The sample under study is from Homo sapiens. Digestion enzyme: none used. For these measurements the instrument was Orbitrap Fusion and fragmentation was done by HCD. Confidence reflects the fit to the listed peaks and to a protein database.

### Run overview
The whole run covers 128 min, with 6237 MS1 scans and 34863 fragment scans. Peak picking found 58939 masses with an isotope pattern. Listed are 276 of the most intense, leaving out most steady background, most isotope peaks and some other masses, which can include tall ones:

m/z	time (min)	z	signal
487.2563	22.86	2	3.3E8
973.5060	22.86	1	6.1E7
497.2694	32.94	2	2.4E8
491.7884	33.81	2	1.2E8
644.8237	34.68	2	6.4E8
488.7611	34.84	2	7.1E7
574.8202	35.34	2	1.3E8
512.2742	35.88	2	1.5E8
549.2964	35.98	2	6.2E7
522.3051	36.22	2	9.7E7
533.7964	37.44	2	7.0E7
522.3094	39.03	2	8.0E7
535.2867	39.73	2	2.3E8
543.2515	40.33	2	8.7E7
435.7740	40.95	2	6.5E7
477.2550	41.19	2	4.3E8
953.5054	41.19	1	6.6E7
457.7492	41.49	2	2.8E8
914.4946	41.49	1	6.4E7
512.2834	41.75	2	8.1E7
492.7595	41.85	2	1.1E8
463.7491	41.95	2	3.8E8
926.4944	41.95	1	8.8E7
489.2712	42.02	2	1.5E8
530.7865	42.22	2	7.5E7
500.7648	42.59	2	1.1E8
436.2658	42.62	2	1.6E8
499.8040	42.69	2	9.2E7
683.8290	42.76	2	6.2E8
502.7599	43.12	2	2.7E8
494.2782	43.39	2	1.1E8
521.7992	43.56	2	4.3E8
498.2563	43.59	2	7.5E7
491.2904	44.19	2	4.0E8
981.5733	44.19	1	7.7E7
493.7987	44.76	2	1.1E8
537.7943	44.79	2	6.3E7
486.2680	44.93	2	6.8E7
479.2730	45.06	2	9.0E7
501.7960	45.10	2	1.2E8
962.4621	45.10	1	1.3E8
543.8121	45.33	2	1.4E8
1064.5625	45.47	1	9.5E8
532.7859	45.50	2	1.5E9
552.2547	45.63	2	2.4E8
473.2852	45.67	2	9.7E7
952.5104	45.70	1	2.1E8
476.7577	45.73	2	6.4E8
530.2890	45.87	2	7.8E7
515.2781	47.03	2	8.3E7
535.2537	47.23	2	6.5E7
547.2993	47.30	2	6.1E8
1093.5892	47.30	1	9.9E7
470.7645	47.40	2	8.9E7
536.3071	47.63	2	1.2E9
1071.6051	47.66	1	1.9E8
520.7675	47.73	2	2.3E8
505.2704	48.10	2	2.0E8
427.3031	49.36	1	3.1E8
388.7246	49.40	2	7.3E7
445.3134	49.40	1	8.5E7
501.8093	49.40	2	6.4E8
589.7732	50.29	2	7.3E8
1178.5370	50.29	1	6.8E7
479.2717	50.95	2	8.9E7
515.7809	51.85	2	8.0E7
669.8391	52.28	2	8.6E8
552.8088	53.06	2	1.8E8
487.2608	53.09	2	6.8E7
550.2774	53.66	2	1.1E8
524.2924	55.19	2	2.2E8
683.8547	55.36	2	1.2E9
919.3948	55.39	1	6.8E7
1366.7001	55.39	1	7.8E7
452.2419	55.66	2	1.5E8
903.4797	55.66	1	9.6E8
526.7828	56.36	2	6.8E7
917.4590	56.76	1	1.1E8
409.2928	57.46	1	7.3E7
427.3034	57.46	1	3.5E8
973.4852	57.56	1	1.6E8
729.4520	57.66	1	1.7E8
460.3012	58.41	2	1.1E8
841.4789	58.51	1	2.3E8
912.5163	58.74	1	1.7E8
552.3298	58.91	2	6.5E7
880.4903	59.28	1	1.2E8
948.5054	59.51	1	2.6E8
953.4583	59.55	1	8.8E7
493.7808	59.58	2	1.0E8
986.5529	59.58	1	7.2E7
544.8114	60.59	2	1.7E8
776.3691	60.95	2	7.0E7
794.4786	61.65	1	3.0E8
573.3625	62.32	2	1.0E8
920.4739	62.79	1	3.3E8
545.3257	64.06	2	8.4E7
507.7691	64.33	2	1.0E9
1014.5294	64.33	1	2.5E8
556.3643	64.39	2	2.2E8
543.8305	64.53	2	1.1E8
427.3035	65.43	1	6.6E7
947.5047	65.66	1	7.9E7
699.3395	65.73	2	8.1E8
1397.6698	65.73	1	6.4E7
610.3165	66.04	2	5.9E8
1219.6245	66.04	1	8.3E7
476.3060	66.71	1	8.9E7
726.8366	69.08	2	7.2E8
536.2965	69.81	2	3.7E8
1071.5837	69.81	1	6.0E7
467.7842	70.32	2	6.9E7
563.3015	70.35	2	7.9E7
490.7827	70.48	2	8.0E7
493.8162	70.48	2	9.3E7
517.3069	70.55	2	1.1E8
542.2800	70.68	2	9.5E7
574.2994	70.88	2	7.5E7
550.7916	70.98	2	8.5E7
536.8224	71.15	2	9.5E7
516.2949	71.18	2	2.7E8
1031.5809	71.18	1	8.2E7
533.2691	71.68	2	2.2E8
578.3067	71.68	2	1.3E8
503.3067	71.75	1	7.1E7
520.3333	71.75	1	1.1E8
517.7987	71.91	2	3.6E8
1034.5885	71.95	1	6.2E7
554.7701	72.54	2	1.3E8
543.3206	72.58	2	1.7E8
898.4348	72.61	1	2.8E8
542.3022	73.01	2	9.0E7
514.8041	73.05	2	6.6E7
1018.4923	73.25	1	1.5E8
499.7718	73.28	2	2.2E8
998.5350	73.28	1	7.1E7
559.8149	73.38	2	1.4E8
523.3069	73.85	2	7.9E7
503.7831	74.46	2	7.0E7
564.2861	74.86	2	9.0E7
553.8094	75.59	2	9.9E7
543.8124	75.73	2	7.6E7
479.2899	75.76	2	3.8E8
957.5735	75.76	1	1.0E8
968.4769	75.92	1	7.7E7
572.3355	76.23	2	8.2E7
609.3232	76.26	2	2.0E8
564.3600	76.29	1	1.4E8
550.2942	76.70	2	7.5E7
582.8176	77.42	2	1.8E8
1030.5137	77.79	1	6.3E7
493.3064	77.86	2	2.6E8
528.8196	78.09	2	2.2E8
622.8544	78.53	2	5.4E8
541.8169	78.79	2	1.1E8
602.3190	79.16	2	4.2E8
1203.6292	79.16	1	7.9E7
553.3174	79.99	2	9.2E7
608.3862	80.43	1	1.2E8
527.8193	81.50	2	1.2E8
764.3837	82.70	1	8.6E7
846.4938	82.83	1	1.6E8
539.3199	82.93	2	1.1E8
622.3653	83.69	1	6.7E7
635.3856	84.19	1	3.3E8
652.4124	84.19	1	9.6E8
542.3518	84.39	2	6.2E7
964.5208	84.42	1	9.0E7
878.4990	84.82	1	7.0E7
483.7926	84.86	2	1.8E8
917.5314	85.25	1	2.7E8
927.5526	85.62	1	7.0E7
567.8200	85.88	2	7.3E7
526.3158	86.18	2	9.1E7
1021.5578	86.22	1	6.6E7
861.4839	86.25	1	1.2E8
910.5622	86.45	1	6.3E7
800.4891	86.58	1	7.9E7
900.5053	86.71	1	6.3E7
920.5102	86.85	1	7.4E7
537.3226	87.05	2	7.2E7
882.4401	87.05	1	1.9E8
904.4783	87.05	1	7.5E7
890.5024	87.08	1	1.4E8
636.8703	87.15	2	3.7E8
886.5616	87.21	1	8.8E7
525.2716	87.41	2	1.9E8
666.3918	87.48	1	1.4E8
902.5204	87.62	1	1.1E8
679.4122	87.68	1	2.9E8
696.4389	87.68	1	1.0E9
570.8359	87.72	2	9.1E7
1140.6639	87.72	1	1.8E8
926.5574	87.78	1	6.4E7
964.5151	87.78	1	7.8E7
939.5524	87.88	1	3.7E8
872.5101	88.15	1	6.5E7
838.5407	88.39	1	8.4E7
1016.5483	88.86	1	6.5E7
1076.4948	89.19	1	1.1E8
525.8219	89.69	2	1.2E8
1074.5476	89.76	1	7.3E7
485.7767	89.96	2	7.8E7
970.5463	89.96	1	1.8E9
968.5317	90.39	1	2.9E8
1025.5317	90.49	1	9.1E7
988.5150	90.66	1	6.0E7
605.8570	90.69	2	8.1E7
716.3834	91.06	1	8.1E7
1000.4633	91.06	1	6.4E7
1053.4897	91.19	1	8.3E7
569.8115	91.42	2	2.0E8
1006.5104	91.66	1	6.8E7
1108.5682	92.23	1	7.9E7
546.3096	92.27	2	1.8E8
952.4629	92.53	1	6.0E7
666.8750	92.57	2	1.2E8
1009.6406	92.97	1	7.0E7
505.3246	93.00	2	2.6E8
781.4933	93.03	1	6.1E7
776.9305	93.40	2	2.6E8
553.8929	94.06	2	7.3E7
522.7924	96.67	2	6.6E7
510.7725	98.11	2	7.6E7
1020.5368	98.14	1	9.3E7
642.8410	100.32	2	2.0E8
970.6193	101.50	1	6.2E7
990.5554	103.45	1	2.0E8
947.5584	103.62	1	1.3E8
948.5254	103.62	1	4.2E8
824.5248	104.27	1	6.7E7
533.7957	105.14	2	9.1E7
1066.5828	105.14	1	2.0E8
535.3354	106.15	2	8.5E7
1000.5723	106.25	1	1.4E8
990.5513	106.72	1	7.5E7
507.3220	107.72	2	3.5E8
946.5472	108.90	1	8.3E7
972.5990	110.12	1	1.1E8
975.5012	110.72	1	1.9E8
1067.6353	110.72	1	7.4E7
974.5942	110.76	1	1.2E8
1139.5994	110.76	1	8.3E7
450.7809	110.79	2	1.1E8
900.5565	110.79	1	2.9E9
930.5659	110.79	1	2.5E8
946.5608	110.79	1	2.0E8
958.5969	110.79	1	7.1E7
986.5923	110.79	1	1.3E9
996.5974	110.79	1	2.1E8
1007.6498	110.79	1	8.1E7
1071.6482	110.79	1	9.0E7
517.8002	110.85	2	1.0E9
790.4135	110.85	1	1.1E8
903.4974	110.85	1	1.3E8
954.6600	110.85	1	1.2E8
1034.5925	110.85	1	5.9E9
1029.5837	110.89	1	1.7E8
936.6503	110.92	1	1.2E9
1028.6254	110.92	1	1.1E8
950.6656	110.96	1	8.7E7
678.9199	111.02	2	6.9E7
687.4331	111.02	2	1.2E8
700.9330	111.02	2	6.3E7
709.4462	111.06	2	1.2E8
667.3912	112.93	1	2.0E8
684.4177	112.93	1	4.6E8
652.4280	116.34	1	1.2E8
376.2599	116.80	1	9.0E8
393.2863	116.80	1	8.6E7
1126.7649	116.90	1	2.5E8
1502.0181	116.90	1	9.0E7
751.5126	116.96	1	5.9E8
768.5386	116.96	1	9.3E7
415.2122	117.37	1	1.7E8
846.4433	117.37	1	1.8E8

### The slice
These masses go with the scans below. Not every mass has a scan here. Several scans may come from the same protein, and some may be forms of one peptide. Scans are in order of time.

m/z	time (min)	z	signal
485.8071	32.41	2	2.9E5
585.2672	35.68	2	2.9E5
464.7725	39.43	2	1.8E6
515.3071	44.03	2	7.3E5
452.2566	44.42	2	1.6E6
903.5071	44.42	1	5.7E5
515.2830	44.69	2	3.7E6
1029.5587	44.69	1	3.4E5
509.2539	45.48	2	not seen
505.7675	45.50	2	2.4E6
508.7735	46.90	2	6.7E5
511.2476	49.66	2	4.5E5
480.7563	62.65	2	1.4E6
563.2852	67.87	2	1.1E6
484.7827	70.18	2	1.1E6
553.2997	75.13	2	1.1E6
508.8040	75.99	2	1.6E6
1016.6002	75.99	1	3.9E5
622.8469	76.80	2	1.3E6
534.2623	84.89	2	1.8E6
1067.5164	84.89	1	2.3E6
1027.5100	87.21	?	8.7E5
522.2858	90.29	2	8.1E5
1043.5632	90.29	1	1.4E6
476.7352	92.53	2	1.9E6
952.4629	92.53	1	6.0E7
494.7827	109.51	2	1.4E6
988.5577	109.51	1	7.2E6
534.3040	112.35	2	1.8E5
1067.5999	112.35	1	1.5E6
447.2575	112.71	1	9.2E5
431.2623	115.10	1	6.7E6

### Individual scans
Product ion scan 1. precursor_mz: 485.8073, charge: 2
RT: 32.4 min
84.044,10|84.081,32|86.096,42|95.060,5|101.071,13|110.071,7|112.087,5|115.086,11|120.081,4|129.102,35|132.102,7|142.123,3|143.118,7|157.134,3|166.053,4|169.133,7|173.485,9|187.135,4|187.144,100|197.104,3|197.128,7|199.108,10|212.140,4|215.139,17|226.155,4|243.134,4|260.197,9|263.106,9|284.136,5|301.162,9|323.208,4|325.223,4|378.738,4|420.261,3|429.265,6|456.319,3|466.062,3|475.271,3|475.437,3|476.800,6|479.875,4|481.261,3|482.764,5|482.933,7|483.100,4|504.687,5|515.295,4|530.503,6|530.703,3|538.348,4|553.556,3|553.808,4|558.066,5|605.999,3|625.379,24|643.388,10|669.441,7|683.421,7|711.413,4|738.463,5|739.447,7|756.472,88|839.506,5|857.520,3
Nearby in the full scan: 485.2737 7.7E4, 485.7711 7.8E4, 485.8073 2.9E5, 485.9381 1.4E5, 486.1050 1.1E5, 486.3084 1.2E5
Assigned peaks: 132.102: y1+; 260.197: y2+; 456.319: y4+; 669.441: y6+; 756.472: y7+; 378.738: y7++; 215.139: b2+; 515.295: b5+; 711.413: b7+; 839.506: b8+; 420.261: b8++; 738.463: y7-H2O+; 739.447: y7-NH3+; 197.128: b2-H2O+; 187.144: a2+; 683.421: a7+; 476.800: precursor-H2O++; 301.162: int SGR; 325.223: int PVK; 84.081: imm(K-NH3); 86.096: imm(L/I); 112.087: imm(R-NH3)
Possible identities:
#1 TLSGRPVKI [secure, 98%]

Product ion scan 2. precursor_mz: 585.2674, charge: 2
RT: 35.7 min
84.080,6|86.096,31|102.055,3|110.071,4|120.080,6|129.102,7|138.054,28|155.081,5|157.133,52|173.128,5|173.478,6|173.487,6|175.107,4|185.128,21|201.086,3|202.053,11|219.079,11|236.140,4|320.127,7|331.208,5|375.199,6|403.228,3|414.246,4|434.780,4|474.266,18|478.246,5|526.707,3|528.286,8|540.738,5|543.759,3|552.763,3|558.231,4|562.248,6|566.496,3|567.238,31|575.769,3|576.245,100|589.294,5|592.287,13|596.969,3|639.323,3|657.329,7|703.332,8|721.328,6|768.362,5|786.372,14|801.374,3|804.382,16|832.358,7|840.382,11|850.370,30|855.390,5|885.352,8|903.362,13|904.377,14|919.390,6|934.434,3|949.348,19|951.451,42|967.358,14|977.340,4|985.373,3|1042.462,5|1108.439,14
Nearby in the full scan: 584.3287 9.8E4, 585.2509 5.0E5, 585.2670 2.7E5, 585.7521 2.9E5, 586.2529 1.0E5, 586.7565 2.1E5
Assigned peaks: 375.199: y3+; 474.266: y4+; 589.294: y5+; 703.332: y6+; 804.382: y7+; 219.079: b2+; 540.738: b9++; 201.086: y2-H2O+; 786.372: y7-H2O+; 934.434: y8-NH3+; 155.081: b2-CH4SO+; 102.055: imm(E); 120.080: imm(F)
Possible identities:
#1 AM(+15.99)FTNDVREA [secure, 99%]

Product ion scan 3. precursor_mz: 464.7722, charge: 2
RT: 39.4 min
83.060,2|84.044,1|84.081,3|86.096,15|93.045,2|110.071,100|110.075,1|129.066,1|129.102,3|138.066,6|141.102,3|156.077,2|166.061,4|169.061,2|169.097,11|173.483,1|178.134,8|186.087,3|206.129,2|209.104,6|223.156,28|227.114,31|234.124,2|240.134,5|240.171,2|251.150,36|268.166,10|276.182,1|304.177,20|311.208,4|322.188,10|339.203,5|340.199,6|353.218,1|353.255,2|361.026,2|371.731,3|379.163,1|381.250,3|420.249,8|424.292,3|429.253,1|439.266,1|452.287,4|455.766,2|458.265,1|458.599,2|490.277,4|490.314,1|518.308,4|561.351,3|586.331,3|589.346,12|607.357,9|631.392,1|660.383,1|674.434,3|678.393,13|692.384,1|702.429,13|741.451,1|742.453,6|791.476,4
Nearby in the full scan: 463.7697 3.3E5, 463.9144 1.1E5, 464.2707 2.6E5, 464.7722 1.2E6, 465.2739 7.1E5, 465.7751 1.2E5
Assigned peaks: 227.114: y2+; 340.199: y3+; 439.266: y4+; 607.357: y6+; 678.393: y7+; 791.476: y8+; 251.150: b2+; 322.188: b3+; 490.277: b5+; 589.346: b6+; 702.429: b7+; 420.249: b8++; 209.104: y2-H2O+; 223.156: a2+; 561.351: a6+; 674.434: a7+; 455.766: precursor-H2O++; 141.102: int AP-CO; 169.097: int AP; 240.134: int APA; 268.166: int PAV; 339.203: int APAV; 353.218: int LAPA; 381.250: int PAVI; 518.308: int PAVIH; 86.096: imm(L/I); 110.071: imm(H)
Possible identities:
#1 HLAPAVIHA [secure, 99%]

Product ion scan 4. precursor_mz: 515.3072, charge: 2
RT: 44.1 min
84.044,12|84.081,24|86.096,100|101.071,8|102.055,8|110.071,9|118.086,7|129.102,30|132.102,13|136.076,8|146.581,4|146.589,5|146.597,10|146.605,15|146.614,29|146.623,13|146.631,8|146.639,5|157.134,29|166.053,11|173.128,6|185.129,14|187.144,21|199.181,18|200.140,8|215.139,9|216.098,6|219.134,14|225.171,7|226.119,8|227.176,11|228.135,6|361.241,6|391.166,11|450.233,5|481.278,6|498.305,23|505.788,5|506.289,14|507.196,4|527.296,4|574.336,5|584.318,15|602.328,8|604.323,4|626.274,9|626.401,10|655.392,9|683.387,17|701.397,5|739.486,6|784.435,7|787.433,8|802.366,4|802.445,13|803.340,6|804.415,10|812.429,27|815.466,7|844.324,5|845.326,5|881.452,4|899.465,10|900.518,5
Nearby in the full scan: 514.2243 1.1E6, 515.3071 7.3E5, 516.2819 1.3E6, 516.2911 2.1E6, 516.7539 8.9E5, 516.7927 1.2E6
Assigned peaks: 498.305: b4+; 626.401: b5+; 739.486: b6+; 481.278: b4-NH3+; 361.241: b6-H2O++; 84.081: imm(K-NH3); 86.096: imm(L/I)
Possible identities:
#1 RLLDKITNG [probable, 85%]
Likely interfering peptide: RIQEGVESL, 2+, precursor 515.78. Ions: 132.102: y1+; 219.134: y2+; 527.296: b4+; 584.318: b5+; 683.387: b6+; 812.429: b7+

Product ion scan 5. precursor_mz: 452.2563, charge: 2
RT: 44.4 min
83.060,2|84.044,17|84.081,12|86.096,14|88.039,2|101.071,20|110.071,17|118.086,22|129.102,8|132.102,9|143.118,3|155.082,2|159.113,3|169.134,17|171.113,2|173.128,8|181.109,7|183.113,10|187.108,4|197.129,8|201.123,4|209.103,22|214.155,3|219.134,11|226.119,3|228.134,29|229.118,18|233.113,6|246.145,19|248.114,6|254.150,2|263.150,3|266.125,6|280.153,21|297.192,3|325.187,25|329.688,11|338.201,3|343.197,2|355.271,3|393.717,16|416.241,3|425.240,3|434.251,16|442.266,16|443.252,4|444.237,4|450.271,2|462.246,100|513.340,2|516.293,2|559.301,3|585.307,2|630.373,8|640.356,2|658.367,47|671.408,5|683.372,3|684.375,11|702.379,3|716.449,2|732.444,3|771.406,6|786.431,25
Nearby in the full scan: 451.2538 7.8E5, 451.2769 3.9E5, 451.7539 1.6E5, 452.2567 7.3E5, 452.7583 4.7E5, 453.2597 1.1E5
Assigned peaks: 118.086: y1+; 246.145: y2+; 442.266: y4+; 209.103: b2+; 266.125: b3+; 462.246: b5+; 559.301: b6+; 280.153: b6++; 658.367: b7+; 329.688: b7++; 786.431: b8+; 393.717: b8++; 228.134: y2-H2O+; 229.118: y2-NH3+; 425.240: y4-NH3+; 248.114: b3-H2O+; 444.237: b5-H2O+; 640.356: b7-H2O+; 181.109: a2+; 434.251: a5+; 630.373: a7+; 443.252: precursor-H2O++; 155.082: int GP; 169.134: int PV-CO; 197.129: int PV; 226.119: int AGP; 254.150: int GPV; 325.187: int PVQ; 84.044: imm(Q-NH3); 101.071: imm(Q); 110.071: imm(H)
Possible identities:
#1 HAGPVPVQV [secure, 99%]

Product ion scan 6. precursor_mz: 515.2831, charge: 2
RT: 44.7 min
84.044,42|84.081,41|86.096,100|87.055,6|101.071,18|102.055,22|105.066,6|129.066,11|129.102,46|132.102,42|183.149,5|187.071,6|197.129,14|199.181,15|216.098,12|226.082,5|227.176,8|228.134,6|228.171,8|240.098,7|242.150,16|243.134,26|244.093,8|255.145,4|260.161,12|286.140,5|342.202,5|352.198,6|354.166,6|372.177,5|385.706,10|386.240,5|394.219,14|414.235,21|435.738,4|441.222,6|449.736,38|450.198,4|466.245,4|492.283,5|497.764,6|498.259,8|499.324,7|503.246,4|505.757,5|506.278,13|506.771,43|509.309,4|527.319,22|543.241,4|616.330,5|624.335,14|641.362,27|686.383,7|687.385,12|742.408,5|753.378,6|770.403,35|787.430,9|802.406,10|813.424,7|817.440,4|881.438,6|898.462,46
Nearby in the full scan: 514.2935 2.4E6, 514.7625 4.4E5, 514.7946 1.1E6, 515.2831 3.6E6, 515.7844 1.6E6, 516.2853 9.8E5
Assigned peaks: 132.102: y1+; 260.161: y2+; 503.246: y4+; 616.330: y5+; 228.171: b2+; 414.235: b4+; 527.319: b5+; 641.362: b6+; 770.403: b7+; 385.706: b7++; 898.462: b8+; 449.736: b8++; 242.150: y2-H2O+; 243.134: y2-NH3+; 372.177: y3-NH3+; 509.309: b5-H2O+; 624.335: b6-NH3+; 753.378: b7-NH3+; 881.438: b8-NH3+; 441.222: b8-NH3++; 386.240: a4+; 499.324: a5+; 742.408: a7+; 506.278: precursor-H2O++; 506.771: precursor-NH3++; 187.071: int GE; 216.098: int NE-CO; 226.082: int NE-H2O; 228.134: int LN; 244.093: int NE; 286.140: int VGE; 84.044: imm(E-H2O); 84.081: imm(K-NH3); 86.096: imm(L/I); 87.055: imm(N); 101.071: imm(Q); 102.055: imm(E)
Possible identities:
#1 KVGELNEQL [secure, 99%]

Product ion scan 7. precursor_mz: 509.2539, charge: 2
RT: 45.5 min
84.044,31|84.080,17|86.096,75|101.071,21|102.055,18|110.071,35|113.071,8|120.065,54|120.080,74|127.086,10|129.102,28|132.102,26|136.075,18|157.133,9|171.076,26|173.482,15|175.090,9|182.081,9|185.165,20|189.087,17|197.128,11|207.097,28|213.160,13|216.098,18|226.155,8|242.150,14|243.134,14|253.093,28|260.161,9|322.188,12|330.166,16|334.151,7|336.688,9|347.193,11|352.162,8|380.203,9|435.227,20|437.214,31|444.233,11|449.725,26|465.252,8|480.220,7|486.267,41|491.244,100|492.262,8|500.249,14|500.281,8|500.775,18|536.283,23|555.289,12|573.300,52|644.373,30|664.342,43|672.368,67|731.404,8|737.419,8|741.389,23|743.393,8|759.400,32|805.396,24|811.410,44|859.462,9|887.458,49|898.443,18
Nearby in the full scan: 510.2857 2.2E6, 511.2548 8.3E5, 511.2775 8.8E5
Assigned peaks: 120.065: y1+; 207.097: y2+; 322.188: b3+; 437.214: b4+; 536.283: b5+; 664.342: b6+; 811.410: b7+; 898.443: b8+; 449.725: b8++; 102.055: y1-H2O+; 189.087: y2-H2O+; 157.133: a2+; 500.249: precursor-H2O++; 352.162: int HDV; 480.220: int HDVQ; 84.044: imm(Q-NH3); 86.096: imm(L/I); 101.071: imm(Q); 110.071: imm(H); 120.080: imm(F)
Possible identities:
#1 ALHDVQFST [secure, 99%]
Likely interfering peptide: RTLDSVSQI, 2+, precursor 509.78. Ions: 132.102: y1+; 260.161: y2+; 347.193: y3+; 486.267: b4+; 573.300: b5+; 672.368: b6+; 759.400: b7+; 887.458: b8+

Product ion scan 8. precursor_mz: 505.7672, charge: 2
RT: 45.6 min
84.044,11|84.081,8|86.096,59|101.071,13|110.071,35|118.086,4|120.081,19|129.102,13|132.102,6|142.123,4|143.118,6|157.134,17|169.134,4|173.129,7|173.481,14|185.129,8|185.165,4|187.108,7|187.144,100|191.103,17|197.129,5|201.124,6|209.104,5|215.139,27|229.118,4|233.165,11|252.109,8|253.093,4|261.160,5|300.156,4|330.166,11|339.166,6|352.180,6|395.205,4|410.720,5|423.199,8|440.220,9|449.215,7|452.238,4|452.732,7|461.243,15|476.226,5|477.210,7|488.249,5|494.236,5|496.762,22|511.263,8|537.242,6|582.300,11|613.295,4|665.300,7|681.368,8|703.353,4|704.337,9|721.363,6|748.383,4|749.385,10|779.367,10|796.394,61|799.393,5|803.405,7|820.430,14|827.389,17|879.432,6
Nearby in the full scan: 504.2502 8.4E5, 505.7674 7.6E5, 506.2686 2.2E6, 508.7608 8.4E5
Assigned peaks: 132.102: y1+; 511.263: y4+; 582.300: y5+; 681.368: y6+; 796.394: y7+; 215.139: b2+; 330.166: b3+; 879.432: b8+; 440.220: b8++; 494.236: y4-NH3+; 779.367: y7-NH3+; 197.129: b2-H2O+; 187.144: a2+; 496.762: precursor-H2O++; 201.124: int LD-CO; 209.104: int AH; 229.118: int LD; 252.109: int HN; 423.199: int DVAH; 84.044: imm(Q-NH3); 86.096: imm(L/I); 101.071: imm(Q); 110.071: imm(H)
Possible identities:
#1 TLDVAHNQL [secure, 99%]

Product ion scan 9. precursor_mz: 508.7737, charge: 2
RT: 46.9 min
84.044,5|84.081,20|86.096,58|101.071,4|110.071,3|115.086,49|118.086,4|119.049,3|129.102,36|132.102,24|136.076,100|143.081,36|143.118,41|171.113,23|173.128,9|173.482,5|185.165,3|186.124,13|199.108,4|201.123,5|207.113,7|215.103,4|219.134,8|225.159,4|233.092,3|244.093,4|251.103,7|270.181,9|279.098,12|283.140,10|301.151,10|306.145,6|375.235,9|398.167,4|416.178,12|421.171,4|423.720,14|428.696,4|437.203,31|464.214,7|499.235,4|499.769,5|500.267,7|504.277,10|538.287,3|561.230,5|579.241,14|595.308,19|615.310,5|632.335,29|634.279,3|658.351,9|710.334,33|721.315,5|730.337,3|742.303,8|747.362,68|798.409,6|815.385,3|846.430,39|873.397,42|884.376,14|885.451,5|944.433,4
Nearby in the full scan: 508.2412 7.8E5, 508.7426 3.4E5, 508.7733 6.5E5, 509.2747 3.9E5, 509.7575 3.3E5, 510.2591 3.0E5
Assigned peaks: 132.102: y1+; 219.134: y2+; 375.235: y3+; 504.277: y4+; 632.335: y5+; 747.362: y6+; 846.430: y7+; 423.720: y7++; 171.113: b2+; 270.181: b3+; 798.409: b7+; 201.123: y2-H2O+; 615.310: y5-NH3+; 730.337: y6-NH3+; 143.118: a2+; 499.769: precursor-H2O++; 84.044: imm(E-H2O); 86.096: imm(L/I); 101.071: imm(Q)
Possible identities:
#1 GLVDQERSL [secure, 99%]

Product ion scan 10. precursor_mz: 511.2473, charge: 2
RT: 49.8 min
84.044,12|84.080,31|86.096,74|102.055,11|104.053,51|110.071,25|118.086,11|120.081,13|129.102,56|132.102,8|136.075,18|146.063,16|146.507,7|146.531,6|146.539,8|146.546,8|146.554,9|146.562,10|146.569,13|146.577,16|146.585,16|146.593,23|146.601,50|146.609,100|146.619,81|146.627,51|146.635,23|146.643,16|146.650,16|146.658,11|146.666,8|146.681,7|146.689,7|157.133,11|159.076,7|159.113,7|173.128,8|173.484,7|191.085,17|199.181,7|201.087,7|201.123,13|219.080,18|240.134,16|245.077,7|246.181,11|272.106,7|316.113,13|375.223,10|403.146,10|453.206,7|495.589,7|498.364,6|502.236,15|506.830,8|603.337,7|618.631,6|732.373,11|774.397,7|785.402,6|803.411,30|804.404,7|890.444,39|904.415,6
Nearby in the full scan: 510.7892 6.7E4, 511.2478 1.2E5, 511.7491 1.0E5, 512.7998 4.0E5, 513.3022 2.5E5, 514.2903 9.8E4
Assigned peaks: 118.086: y1+; 246.181: y2+; 375.223: y3+; 603.337: y5+; 732.373: y6+; 803.411: y7+; 890.444: y8+; 219.080: b2+; 904.415: b8+; 785.402: y7-H2O+; 272.106: b3-H2O+; 191.085: a2+; 502.236: precursor-H2O++; 316.113: int AED; 403.146: int SAED; 84.044: imm(E-H2O); 84.080: imm(K-NH3); 86.096: imm(L/I); 102.055: imm(E); 104.053: imm(M)
Possible identities:
#1 MSAEDIEKV [secure, 99%]

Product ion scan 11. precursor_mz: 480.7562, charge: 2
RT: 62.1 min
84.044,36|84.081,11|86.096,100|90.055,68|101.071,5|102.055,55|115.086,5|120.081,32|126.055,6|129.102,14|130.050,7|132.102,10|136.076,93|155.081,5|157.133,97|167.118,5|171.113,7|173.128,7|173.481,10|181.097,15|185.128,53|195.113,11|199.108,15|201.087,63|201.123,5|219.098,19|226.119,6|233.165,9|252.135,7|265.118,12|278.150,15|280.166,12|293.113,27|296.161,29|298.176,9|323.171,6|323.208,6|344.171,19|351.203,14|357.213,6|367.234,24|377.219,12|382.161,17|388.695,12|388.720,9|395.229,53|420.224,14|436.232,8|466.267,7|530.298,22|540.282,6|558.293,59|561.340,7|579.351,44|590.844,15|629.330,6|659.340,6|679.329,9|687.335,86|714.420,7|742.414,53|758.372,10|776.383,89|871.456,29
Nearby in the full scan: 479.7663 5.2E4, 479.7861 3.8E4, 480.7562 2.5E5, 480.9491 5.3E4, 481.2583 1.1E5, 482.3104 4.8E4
Assigned peaks: 90.055: y1+; 219.098: y2+; 382.161: y3+; 679.329: y6+; 776.383: y7+; 185.128: b2+; 579.351: b6+; 742.414: b7+; 871.456: b8+; 201.087: y2-H2O+; 758.372: y7-H2O+; 167.118: b2-H2O+; 561.340: b6-H2O+; 157.133: a2+; 714.420: a7+; 171.113: int PT-CO; 173.128: int TV-CO; 181.097: int PT-H2O; 195.113: int PP; 199.108: int PT; 201.123: int TV; 265.118: int YE-CO; 278.150: int PPT-H2O; 280.166: int PTV-H2O; 293.113: int YE; 296.161: int PPT; 298.176: int PTV; 395.229: int PPTV; 558.293: int PPTVY; 687.335: int PPTVYE; 84.044: imm(E-H2O); 86.096: imm(L/I); 102.055: imm(E); 136.076: imm(Y)
Possible identities:
#1 ALPPTVYEA [secure, 99%]

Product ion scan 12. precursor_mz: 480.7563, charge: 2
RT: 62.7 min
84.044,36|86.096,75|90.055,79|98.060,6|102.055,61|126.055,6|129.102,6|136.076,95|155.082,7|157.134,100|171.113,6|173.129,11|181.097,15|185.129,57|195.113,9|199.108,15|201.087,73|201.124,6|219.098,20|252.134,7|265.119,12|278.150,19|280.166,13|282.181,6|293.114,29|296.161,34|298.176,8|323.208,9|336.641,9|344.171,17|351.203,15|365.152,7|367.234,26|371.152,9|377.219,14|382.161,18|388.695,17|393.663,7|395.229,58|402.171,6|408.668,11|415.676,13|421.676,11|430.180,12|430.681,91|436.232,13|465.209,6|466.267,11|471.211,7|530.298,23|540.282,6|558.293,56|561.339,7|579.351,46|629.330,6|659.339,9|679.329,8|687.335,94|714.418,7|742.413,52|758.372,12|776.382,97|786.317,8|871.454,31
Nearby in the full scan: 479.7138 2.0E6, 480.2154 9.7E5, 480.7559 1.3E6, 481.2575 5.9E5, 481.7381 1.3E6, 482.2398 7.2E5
Same precursor as scan 11. Shared peaks include scan 11's b6+, b7+, b8+, y1+, y2+, y3+, y6+ and y7+.
Assigned peaks: 90.055: y1+; 219.098: y2+; 382.161: y3+; 679.329: y6+; 776.382: y7+; 185.129: b2+; 282.181: b3+; 579.351: b6+; 742.413: b7+; 871.454: b8+; 201.087: y2-H2O+; 758.372: y7-H2O+; 561.339: b6-H2O+; 157.134: a2+; 714.418: a7+; 171.113: int PT-CO; 173.129: int TV-CO; 181.097: int PT-H2O; 195.113: int PP; 199.108: int PT; 201.124: int TV; 265.119: int YE-CO; 278.150: int PPT-H2O; 280.166: int PTV-H2O; 293.114: int YE; 296.161: int PPT; 298.176: int PTV; 395.229: int PPTV; 558.293: int PPTVY; 687.335: int PPTVYE; 84.044: imm(E-H2O); 86.096: imm(L/I); 102.055: imm(E); 136.076: imm(Y)
Possible identities:
#1 ALPPTVYEA [secure, 99%]

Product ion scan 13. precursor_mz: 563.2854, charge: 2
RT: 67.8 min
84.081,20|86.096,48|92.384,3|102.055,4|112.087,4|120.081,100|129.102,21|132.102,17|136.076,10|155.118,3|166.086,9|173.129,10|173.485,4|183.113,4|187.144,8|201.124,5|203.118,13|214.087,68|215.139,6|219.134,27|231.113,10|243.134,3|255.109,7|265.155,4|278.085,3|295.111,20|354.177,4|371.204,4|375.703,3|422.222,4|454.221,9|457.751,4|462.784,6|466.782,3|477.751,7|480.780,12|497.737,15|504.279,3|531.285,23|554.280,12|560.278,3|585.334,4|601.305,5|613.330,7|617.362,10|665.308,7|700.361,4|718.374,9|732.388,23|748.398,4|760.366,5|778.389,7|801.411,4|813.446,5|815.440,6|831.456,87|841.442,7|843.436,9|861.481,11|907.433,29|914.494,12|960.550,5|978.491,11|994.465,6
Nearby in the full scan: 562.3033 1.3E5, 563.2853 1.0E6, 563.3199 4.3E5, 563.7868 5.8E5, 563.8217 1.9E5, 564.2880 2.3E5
Assigned peaks: 132.102: y1+; 219.134: y2+; 617.362: y5+; 732.388: y6+; 831.456: y7+; 978.491: y8+; 295.111: b2+; 665.308: b5+; 778.389: b6+; 907.433: b7+; 454.221: b7++; 994.465: b8+; 497.737: b8++; 201.124: y2-H2O+; 813.446: y7-H2O+; 914.494: y8-CH4SO+; 231.113: b2-CH4SO+; 601.305: b5-CH4SO+; 843.436: b7-CH4SO+; 531.285: precursor-CH4SO++; 554.280: precursor-H2O++; 215.139: int LE-CO; 243.134: int LE; 371.204: int VDR; 86.096: imm(L/I); 102.055: imm(E); 112.087: imm(R-NH3); 120.081: imm(F)
Possible identities:
#1 FM(+15.99)VDRLESL [secure, 99%]

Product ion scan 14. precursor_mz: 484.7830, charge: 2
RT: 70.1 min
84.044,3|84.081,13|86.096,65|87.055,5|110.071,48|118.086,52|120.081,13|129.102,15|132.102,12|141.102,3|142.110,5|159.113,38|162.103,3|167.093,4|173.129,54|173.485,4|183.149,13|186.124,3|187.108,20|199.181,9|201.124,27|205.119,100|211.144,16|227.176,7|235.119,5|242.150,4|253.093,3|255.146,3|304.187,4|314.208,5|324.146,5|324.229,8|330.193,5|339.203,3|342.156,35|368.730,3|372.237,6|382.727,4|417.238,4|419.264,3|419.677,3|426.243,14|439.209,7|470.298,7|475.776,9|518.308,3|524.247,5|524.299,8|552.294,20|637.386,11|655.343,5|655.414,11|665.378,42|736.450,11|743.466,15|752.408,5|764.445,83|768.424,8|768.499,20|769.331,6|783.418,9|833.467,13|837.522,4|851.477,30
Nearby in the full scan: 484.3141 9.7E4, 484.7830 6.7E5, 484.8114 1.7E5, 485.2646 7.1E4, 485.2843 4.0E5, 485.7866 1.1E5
Assigned peaks: 118.086: y1+; 205.119: y2+; 304.187: y3+; 342.156: b3+; 439.209: b4+; 552.294: b5+; 665.378: b6+; 764.445: b7+; 382.727: b7++; 851.477: b8+; 426.243: b8++; 187.108: y2-H2O+; 324.146: b3-H2O+; 833.467: b8-H2O+; 417.238: b8-H2O++; 524.299: a5+; 637.386: a6+; 736.450: a7+; 475.776: precursor-H2O++; 183.149: int PL-CO; 199.181: int LL-CO; 211.144: int PL; 227.176: int LL; 235.119: int HP; 324.229: int PLL; 86.096: imm(L/I); 110.071: imm(H); 120.081: imm(F)
Possible identities:
#1 FGHPLLVSV [secure, 99%]

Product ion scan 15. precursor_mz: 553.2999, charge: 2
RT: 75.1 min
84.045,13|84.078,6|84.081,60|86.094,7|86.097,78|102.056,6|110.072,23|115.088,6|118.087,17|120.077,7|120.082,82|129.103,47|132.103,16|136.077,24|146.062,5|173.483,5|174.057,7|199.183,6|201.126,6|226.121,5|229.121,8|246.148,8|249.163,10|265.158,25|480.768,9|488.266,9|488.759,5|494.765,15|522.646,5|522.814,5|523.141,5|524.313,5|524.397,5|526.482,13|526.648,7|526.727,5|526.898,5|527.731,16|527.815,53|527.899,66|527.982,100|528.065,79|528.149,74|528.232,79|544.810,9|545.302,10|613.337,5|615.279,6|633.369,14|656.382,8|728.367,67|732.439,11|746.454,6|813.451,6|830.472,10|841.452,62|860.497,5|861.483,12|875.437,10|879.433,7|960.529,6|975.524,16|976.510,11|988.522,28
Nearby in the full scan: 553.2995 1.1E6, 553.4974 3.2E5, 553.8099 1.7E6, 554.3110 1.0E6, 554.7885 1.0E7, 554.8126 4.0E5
Assigned peaks: 118.087: y1+; 265.158: y2+; 879.433: y7+; 613.337: b5+; 728.367: b6+; 841.452: b7+; 988.522: b8+; 494.765: b8++; 199.183: a2+; 813.451: a7+; 960.529: a8+; 86.097: imm(L/I); 120.082: imm(F)
Possible identities:
#1 ILDRDDIFV [secure, 99%]

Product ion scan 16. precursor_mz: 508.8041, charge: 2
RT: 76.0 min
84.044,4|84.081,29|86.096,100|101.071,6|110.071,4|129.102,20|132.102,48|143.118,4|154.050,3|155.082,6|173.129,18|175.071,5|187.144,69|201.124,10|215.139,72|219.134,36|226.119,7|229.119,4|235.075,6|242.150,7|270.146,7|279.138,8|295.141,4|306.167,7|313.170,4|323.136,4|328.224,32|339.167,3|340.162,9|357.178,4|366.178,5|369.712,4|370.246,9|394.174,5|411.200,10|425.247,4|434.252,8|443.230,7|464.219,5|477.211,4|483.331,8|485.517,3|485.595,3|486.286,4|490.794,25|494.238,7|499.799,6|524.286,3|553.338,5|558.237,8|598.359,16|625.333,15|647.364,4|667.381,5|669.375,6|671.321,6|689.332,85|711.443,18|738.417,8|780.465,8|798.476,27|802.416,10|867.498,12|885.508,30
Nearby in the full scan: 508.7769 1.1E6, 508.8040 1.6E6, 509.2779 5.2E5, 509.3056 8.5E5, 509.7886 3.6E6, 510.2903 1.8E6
Assigned peaks: 132.102: y1+; 219.134: y2+; 306.167: y3+; 647.364: y6+; 370.246: b3+; 483.331: b4+; 598.359: b5+; 711.443: b6+; 798.476: b7+; 885.508: b8+; 201.124: y2-H2O+; 780.465: b7-H2O+; 867.498: b8-H2O+; 434.252: b8-H2O++; 499.799: precursor-H2O++; 357.178: int QLD; 84.044: imm(Q-NH3); 84.081: imm(K-NH3); 86.096: imm(L/I); 101.071: imm(Q)
Possible identities:
#1 KLQLDLSSI [secure, 99%]
Likely interfering peptide: TLLPGANAM(+15.99)L, 2+, precursor 508.78. Ions: 215.139: b2+; 279.138: y2+; 328.224: b3+; 464.219: y4+; 553.338: b6+; 667.381: b7+; 689.332: y7+; 738.417: b8+; 802.416: y8+

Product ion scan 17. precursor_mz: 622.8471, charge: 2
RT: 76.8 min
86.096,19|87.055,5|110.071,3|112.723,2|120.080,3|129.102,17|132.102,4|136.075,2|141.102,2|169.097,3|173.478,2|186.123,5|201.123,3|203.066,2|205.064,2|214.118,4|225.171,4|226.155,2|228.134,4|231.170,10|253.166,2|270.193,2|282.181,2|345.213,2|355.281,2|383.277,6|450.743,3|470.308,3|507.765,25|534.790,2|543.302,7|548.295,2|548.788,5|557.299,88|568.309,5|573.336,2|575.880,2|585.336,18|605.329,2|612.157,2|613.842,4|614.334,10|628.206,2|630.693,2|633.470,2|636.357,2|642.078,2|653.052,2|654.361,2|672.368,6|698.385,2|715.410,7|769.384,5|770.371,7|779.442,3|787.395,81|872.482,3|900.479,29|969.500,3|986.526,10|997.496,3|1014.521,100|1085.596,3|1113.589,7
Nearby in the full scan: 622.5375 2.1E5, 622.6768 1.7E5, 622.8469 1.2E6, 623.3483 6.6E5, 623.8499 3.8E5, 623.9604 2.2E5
Assigned peaks: 132.102: y1+; 231.170: y2+; 345.213: y3+; 270.193: b2+; 383.277: b3+; 470.308: b4+; 585.336: b5+; 672.368: b6+; 787.395: b7+; 900.479: b8+; 450.743: b8++; 1014.521: b9+; 507.765: b9++; 1113.589: b10+; 557.299: b10++; 253.166: b2-NH3+; 568.309: b5-NH3+; 654.361: b6-H2O+; 769.384: b7-H2O+; 770.371: b7-NH3+; 997.496: b9-NH3+; 548.295: b10-H2O++; 548.788: b10-NH3++; 355.281: a3+; 872.482: a8+; 986.526: a9+; 1085.596: a10+; 613.842: precursor-H2O++; 614.334: precursor-NH3++; 186.123: int NV-CO; 201.123: int LS; 203.066: int SD; 214.118: int NV; 228.134: int LN; 86.096: imm(L/I); 87.055: imm(N)
Possible identities:
#1 RLLSDSDLNVL [secure, 99%]

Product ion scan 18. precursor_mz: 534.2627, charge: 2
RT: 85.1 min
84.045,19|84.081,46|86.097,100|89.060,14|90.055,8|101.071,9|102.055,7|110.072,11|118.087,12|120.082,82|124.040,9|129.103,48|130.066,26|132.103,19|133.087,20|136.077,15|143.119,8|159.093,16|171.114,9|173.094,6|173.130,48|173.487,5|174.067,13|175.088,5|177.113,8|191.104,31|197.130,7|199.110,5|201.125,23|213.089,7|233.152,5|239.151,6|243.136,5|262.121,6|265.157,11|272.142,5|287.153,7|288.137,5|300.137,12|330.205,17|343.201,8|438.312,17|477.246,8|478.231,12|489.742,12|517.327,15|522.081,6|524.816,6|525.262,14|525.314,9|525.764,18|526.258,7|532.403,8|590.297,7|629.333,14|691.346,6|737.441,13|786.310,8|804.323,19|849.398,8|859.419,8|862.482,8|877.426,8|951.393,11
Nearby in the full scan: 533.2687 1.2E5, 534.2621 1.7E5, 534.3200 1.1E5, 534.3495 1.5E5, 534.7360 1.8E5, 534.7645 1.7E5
Assigned peaks: 90.055: y1+; 191.104: y2+; 478.231: y4+; 201.125: b2+; 590.297: b5+; 691.346: b6+; 877.426: b7+; 173.094: y2-H2O+; 849.398: y7-H2O+; 859.419: b7-H2O+; 173.130: a2+; 525.262: precursor-H2O++; 84.045: imm(Q-NH3); 86.097: imm(L/I); 101.071: imm(Q); 120.082: imm(F); 159.093: imm(W)
Possible identities:
#1 SIFNQTWTA [secure, 99%]

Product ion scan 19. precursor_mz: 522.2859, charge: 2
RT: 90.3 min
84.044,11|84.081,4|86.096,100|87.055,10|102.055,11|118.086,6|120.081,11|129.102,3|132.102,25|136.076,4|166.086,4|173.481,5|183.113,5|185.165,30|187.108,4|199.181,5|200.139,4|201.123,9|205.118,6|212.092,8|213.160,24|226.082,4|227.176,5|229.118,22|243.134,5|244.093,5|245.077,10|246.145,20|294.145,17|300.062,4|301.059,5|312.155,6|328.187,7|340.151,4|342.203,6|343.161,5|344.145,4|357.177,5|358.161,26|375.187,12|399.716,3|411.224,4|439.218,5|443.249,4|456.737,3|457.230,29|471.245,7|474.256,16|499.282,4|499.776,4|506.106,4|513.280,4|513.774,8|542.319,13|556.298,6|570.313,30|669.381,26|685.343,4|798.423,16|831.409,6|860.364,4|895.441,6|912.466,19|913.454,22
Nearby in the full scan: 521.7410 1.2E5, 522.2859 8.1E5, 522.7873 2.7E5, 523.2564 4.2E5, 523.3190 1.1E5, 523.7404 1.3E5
Assigned peaks: 132.102: y1+; 246.145: y2+; 375.187: y3+; 474.256: y4+; 831.409: y7+; 213.160: b2+; 342.203: b3+; 457.230: b4+; 570.313: b5+; 669.381: b6+; 798.423: b7+; 912.466: b8+; 229.118: y2-NH3+; 357.177: y3-H2O+; 358.161: y3-NH3+; 685.343: y6-NH3+; 439.218: b4-H2O+; 895.441: b8-NH3+; 185.165: a2+; 542.319: a5+; 513.280: precursor-H2O++; 513.774: precursor-NH3++; 226.082: int EN-H2O; 243.134: int LE; 244.093: int EN; 245.077: int ED; 328.187: int DIV; 343.161: int VEN; 471.245: int LEDI; 84.044: imm(E-H2O); 86.096: imm(L/I); 87.055: imm(N); 102.055: imm(E)
Possible identities:
#1 VLEDIVENI [secure, 98%]

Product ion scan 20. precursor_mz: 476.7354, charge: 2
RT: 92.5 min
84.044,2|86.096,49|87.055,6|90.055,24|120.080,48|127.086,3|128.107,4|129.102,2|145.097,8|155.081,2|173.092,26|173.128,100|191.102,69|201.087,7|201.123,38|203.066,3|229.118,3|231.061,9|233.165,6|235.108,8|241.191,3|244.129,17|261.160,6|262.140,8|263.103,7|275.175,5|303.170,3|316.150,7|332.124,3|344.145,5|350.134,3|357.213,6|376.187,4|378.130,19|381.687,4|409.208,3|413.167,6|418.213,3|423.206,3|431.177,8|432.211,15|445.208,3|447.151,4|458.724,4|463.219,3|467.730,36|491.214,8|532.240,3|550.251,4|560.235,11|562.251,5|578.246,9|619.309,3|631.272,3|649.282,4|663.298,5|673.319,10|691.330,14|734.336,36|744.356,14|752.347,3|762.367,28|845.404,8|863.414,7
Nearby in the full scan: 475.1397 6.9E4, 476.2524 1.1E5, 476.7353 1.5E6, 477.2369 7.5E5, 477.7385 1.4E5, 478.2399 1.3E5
Assigned peaks: 90.055: y1+; 191.102: y2+; 262.140: y3+; 752.347: y7+; 201.123: b2+; 316.150: b3+; 431.177: b4+; 578.246: b5+; 691.330: b6+; 762.367: b7+; 863.414: b8+; 173.092: y2-H2O+; 244.129: y3-H2O+; 357.213: y4-H2O+; 619.309: y6-H2O+; 734.336: y7-H2O+; 413.167: b4-H2O+; 560.235: b5-H2O+; 673.319: b6-H2O+; 744.356: b7-H2O+; 845.404: b8-H2O+; 173.128: a2+; 550.251: a5+; 467.730: precursor-H2O++; 203.066: int DD-CO; 229.118: int LD; 231.061: int DD; 233.165: int FL-CO; 235.108: int DF-CO; 261.160: int FL; 263.103: int DF; 344.145: int LDD; 376.187: int DFL; 378.130: int DDF; 491.214: int LDDF; 86.096: imm(L/I); 120.080: imm(F)
Possible identities:
#1 SLDDFLATA [secure, 99%]

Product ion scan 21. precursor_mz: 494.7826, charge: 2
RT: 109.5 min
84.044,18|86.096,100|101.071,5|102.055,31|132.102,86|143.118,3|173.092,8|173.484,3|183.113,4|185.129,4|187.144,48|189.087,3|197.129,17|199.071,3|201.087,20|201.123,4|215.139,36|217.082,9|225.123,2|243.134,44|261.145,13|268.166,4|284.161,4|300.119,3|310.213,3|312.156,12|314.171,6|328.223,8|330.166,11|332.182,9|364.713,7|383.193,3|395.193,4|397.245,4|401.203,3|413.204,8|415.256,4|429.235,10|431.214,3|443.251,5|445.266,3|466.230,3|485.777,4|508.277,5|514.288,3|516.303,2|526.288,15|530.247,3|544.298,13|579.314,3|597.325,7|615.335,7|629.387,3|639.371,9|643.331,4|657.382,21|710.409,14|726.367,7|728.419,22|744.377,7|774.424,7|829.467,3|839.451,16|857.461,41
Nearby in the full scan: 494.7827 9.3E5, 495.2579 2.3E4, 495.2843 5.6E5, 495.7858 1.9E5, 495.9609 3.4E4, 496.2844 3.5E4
Assigned peaks: 132.102: y1+; 261.145: y2+; 332.182: y3+; 445.266: y4+; 774.424: y7+; 215.139: b2+; 328.223: b3+; 415.256: b4+; 544.298: b5+; 657.382: b6+; 728.419: b7+; 857.461: b8+; 243.134: y2-H2O+; 314.171: y3-H2O+; 643.331: y6-H2O+; 197.129: b2-H2O+; 310.213: b3-H2O+; 397.245: b4-H2O+; 526.288: b5-H2O+; 639.371: b6-H2O+; 710.409: b7-H2O+; 839.451: b8-H2O+; 187.144: a2+; 516.303: a5+; 629.387: a6+; 829.467: a8+; 485.777: precursor-H2O++; 173.092: int AE-CO; 183.113: int LS-H2O; 185.129: int IA; 189.087: int SE-CO; 199.071: int SE-H2O; 201.087: int AE; 201.123: int LS; 217.082: int SE; 312.156: int LSE-H2O; 330.166: int LSE; 401.203: int SEIA; 443.251: int LLSE; 84.044: imm(E-H2O); 86.096: imm(L/I); 102.055: imm(E)
Possible identities:
#1 TLLSEIAEL [secure, 99%]

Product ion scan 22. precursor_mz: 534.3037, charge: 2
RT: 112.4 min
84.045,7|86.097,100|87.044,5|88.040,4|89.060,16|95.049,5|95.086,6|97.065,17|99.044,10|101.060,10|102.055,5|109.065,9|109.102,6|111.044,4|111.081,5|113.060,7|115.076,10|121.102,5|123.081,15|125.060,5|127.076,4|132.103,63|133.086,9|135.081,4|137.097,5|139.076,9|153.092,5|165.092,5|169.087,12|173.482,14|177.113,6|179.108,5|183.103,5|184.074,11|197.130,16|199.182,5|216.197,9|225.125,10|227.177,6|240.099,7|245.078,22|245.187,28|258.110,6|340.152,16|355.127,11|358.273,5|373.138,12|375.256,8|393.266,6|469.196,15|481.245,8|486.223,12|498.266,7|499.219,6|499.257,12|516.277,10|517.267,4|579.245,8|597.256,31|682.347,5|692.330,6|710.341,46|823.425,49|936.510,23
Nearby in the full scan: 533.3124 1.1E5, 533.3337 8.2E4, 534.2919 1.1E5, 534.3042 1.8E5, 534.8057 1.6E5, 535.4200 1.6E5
Assigned peaks: 132.103: y1+; 245.187: y2+; 358.273: y3+; 225.125: b2+; 340.152: b3+; 469.196: b4+; 597.256: b5+; 710.341: b6+; 823.425: b7+; 936.510: b8+; 227.177: y2-H2O+; 579.245: b5-H2O+; 692.330: b6-H2O+; 84.045: a1+; 197.130: a2+; 682.347: a6+; 240.099: int EQ-H2O; 245.078: int DE; 258.110: int EQ; 355.127: int DEQ-H2O; 373.138: int DEQ; 486.223: int LDEQ; 86.097: imm(L/I); 88.040: imm(D); 102.055: imm(E)
Possible identities:
#1 (-17.03)-QLDEQILLL [secure, 99%]

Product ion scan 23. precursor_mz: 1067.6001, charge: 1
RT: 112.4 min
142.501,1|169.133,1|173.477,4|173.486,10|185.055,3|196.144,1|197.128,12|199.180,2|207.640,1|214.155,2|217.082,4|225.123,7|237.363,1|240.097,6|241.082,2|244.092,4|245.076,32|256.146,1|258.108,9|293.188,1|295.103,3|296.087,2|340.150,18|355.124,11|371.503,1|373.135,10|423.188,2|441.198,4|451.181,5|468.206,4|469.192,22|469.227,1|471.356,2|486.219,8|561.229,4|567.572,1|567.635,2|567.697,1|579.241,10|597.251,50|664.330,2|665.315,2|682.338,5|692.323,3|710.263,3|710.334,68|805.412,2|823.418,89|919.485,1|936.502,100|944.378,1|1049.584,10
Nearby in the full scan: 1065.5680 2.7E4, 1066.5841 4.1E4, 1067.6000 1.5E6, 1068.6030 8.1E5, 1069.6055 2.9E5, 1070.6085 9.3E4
Same neutral mass as scan 22, in a different charge state and at about the same time. Recurring here: that scan's b2+, b3+, b4+, b5+, b6+, b7+ and b8+.
Assigned peaks: 471.356: y4+; 225.123: b2+; 340.150: b3+; 469.192: b4+; 597.251: b5+; 710.334: b6+; 823.418: b7+; 936.502: b8+; 451.181: b4-H2O+; 579.241: b5-H2O+; 692.323: b6-H2O+; 805.412: b7-H2O+; 197.128: a2+; 441.198: a4+; 682.338: a6+; 1049.584: precursor-H2O+; 217.082: int DE-CO; 240.097: int EQ-H2O; 245.076: int DE; 258.108: int EQ; 355.124: int DEQ-H2O; 373.135: int DEQ; 486.219: int LDEQ
Possible identities:
#1 (-17.03)-QLDEQILLL [secure, 99%]

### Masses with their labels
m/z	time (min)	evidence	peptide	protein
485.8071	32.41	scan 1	TLSGRPVKI	RCL1
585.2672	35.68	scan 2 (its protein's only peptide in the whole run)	AM(+15.99)FTNDVREA	KLHL5 (rests on one peptide)
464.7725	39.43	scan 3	HLAPAVIHA	ATAD2
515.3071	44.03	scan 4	RLLDKITNG	RCL1
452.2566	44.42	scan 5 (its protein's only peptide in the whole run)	HAGPVPVQV	EHBP1L1 (rests on one peptide)
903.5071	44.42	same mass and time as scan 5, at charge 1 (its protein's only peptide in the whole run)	HAGPVPVQV	EHBP1L1 (rests on one peptide)
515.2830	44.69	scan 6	KVGELNEQL	TBC1D2B
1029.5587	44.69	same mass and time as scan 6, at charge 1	KVGELNEQL	TBC1D2B
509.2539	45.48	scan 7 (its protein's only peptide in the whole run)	ALHDVQFST	PIK3C2A (rests on one peptide)
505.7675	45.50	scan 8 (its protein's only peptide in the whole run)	TLDVAHNQL	SHOC2 (rests on one peptide)
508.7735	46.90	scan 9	GLVDQERSL	TNRC18
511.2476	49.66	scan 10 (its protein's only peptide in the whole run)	MSAEDIEKV	MCTS1 (or a close relative) (rests on one peptide)
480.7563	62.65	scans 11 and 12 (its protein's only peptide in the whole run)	ALPPTVYEA	G6PD (rests on one peptide)
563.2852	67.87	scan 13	FM(+15.99)VDRLESL	SPG21
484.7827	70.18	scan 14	FGHPLLVSV	USP11
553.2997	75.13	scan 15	ILDRDDIFV	USP11
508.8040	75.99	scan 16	KLQLDLSSI	ATAD2
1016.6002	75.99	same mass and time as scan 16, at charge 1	KLQLDLSSI	ATAD2
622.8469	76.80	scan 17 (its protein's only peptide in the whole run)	RLLSDSDLNVL	ARMC8 (rests on one peptide)
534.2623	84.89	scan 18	SIFNQTWTA	SPG21
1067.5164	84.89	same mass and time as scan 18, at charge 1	SIFNQTWTA	SPG21
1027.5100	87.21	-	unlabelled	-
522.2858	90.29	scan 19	VLEDIVENI	XPO6
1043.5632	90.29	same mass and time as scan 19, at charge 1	VLEDIVENI	XPO6
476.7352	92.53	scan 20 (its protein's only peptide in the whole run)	SLDDFLATA	LSG1 (rests on one peptide)
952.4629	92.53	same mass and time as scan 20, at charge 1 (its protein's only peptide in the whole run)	SLDDFLATA	LSG1 (rests on one peptide)
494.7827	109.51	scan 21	TLLSEIAEL	TNRC18
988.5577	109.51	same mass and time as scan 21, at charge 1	TLLSEIAEL	TNRC18
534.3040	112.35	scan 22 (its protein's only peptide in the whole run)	(-17.03)-QLDEQILLL	PALM2AKAP2 (rests on one peptide)
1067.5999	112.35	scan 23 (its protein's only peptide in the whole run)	(-17.03)-QLDEQILLL	PALM2AKAP2 (rests on one peptide)
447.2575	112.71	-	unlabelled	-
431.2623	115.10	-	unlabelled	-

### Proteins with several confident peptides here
- Scans 1 and 4: 2 peptides of RNA 3'-terminal phosphate cyclase-like protein (RCL1, Q9Y2P8). These scans cover residues 24-32 and 53-61 of its 373 residues.
- Scans 3 and 16: 2 peptides of ATPase family AAA domain-containing protein 2 (ATAD2, Q6PL18). These scans cover residues 664-672 and 808-816 of its 1390 residues.
- Scans 9 and 21: 2 peptides of Trinucleotide repeat-containing gene 18 protein (TNRC18, O15417). These scans cover residues 703-711 and 1388-1396 of its 2968 residues.
- Scans 13 and 18: 2 peptides of Maspardin (SPG21, Q9NZD8). These scans cover residues 141-149 and 183-191 of its 308 residues.
- Scans 14 and 15: 2 peptides of Ubiquitin carboxyl-terminal hydrolase 11 (USP11, P51784). These scans cover residues 563-571 and 613-621 of its 963 residues.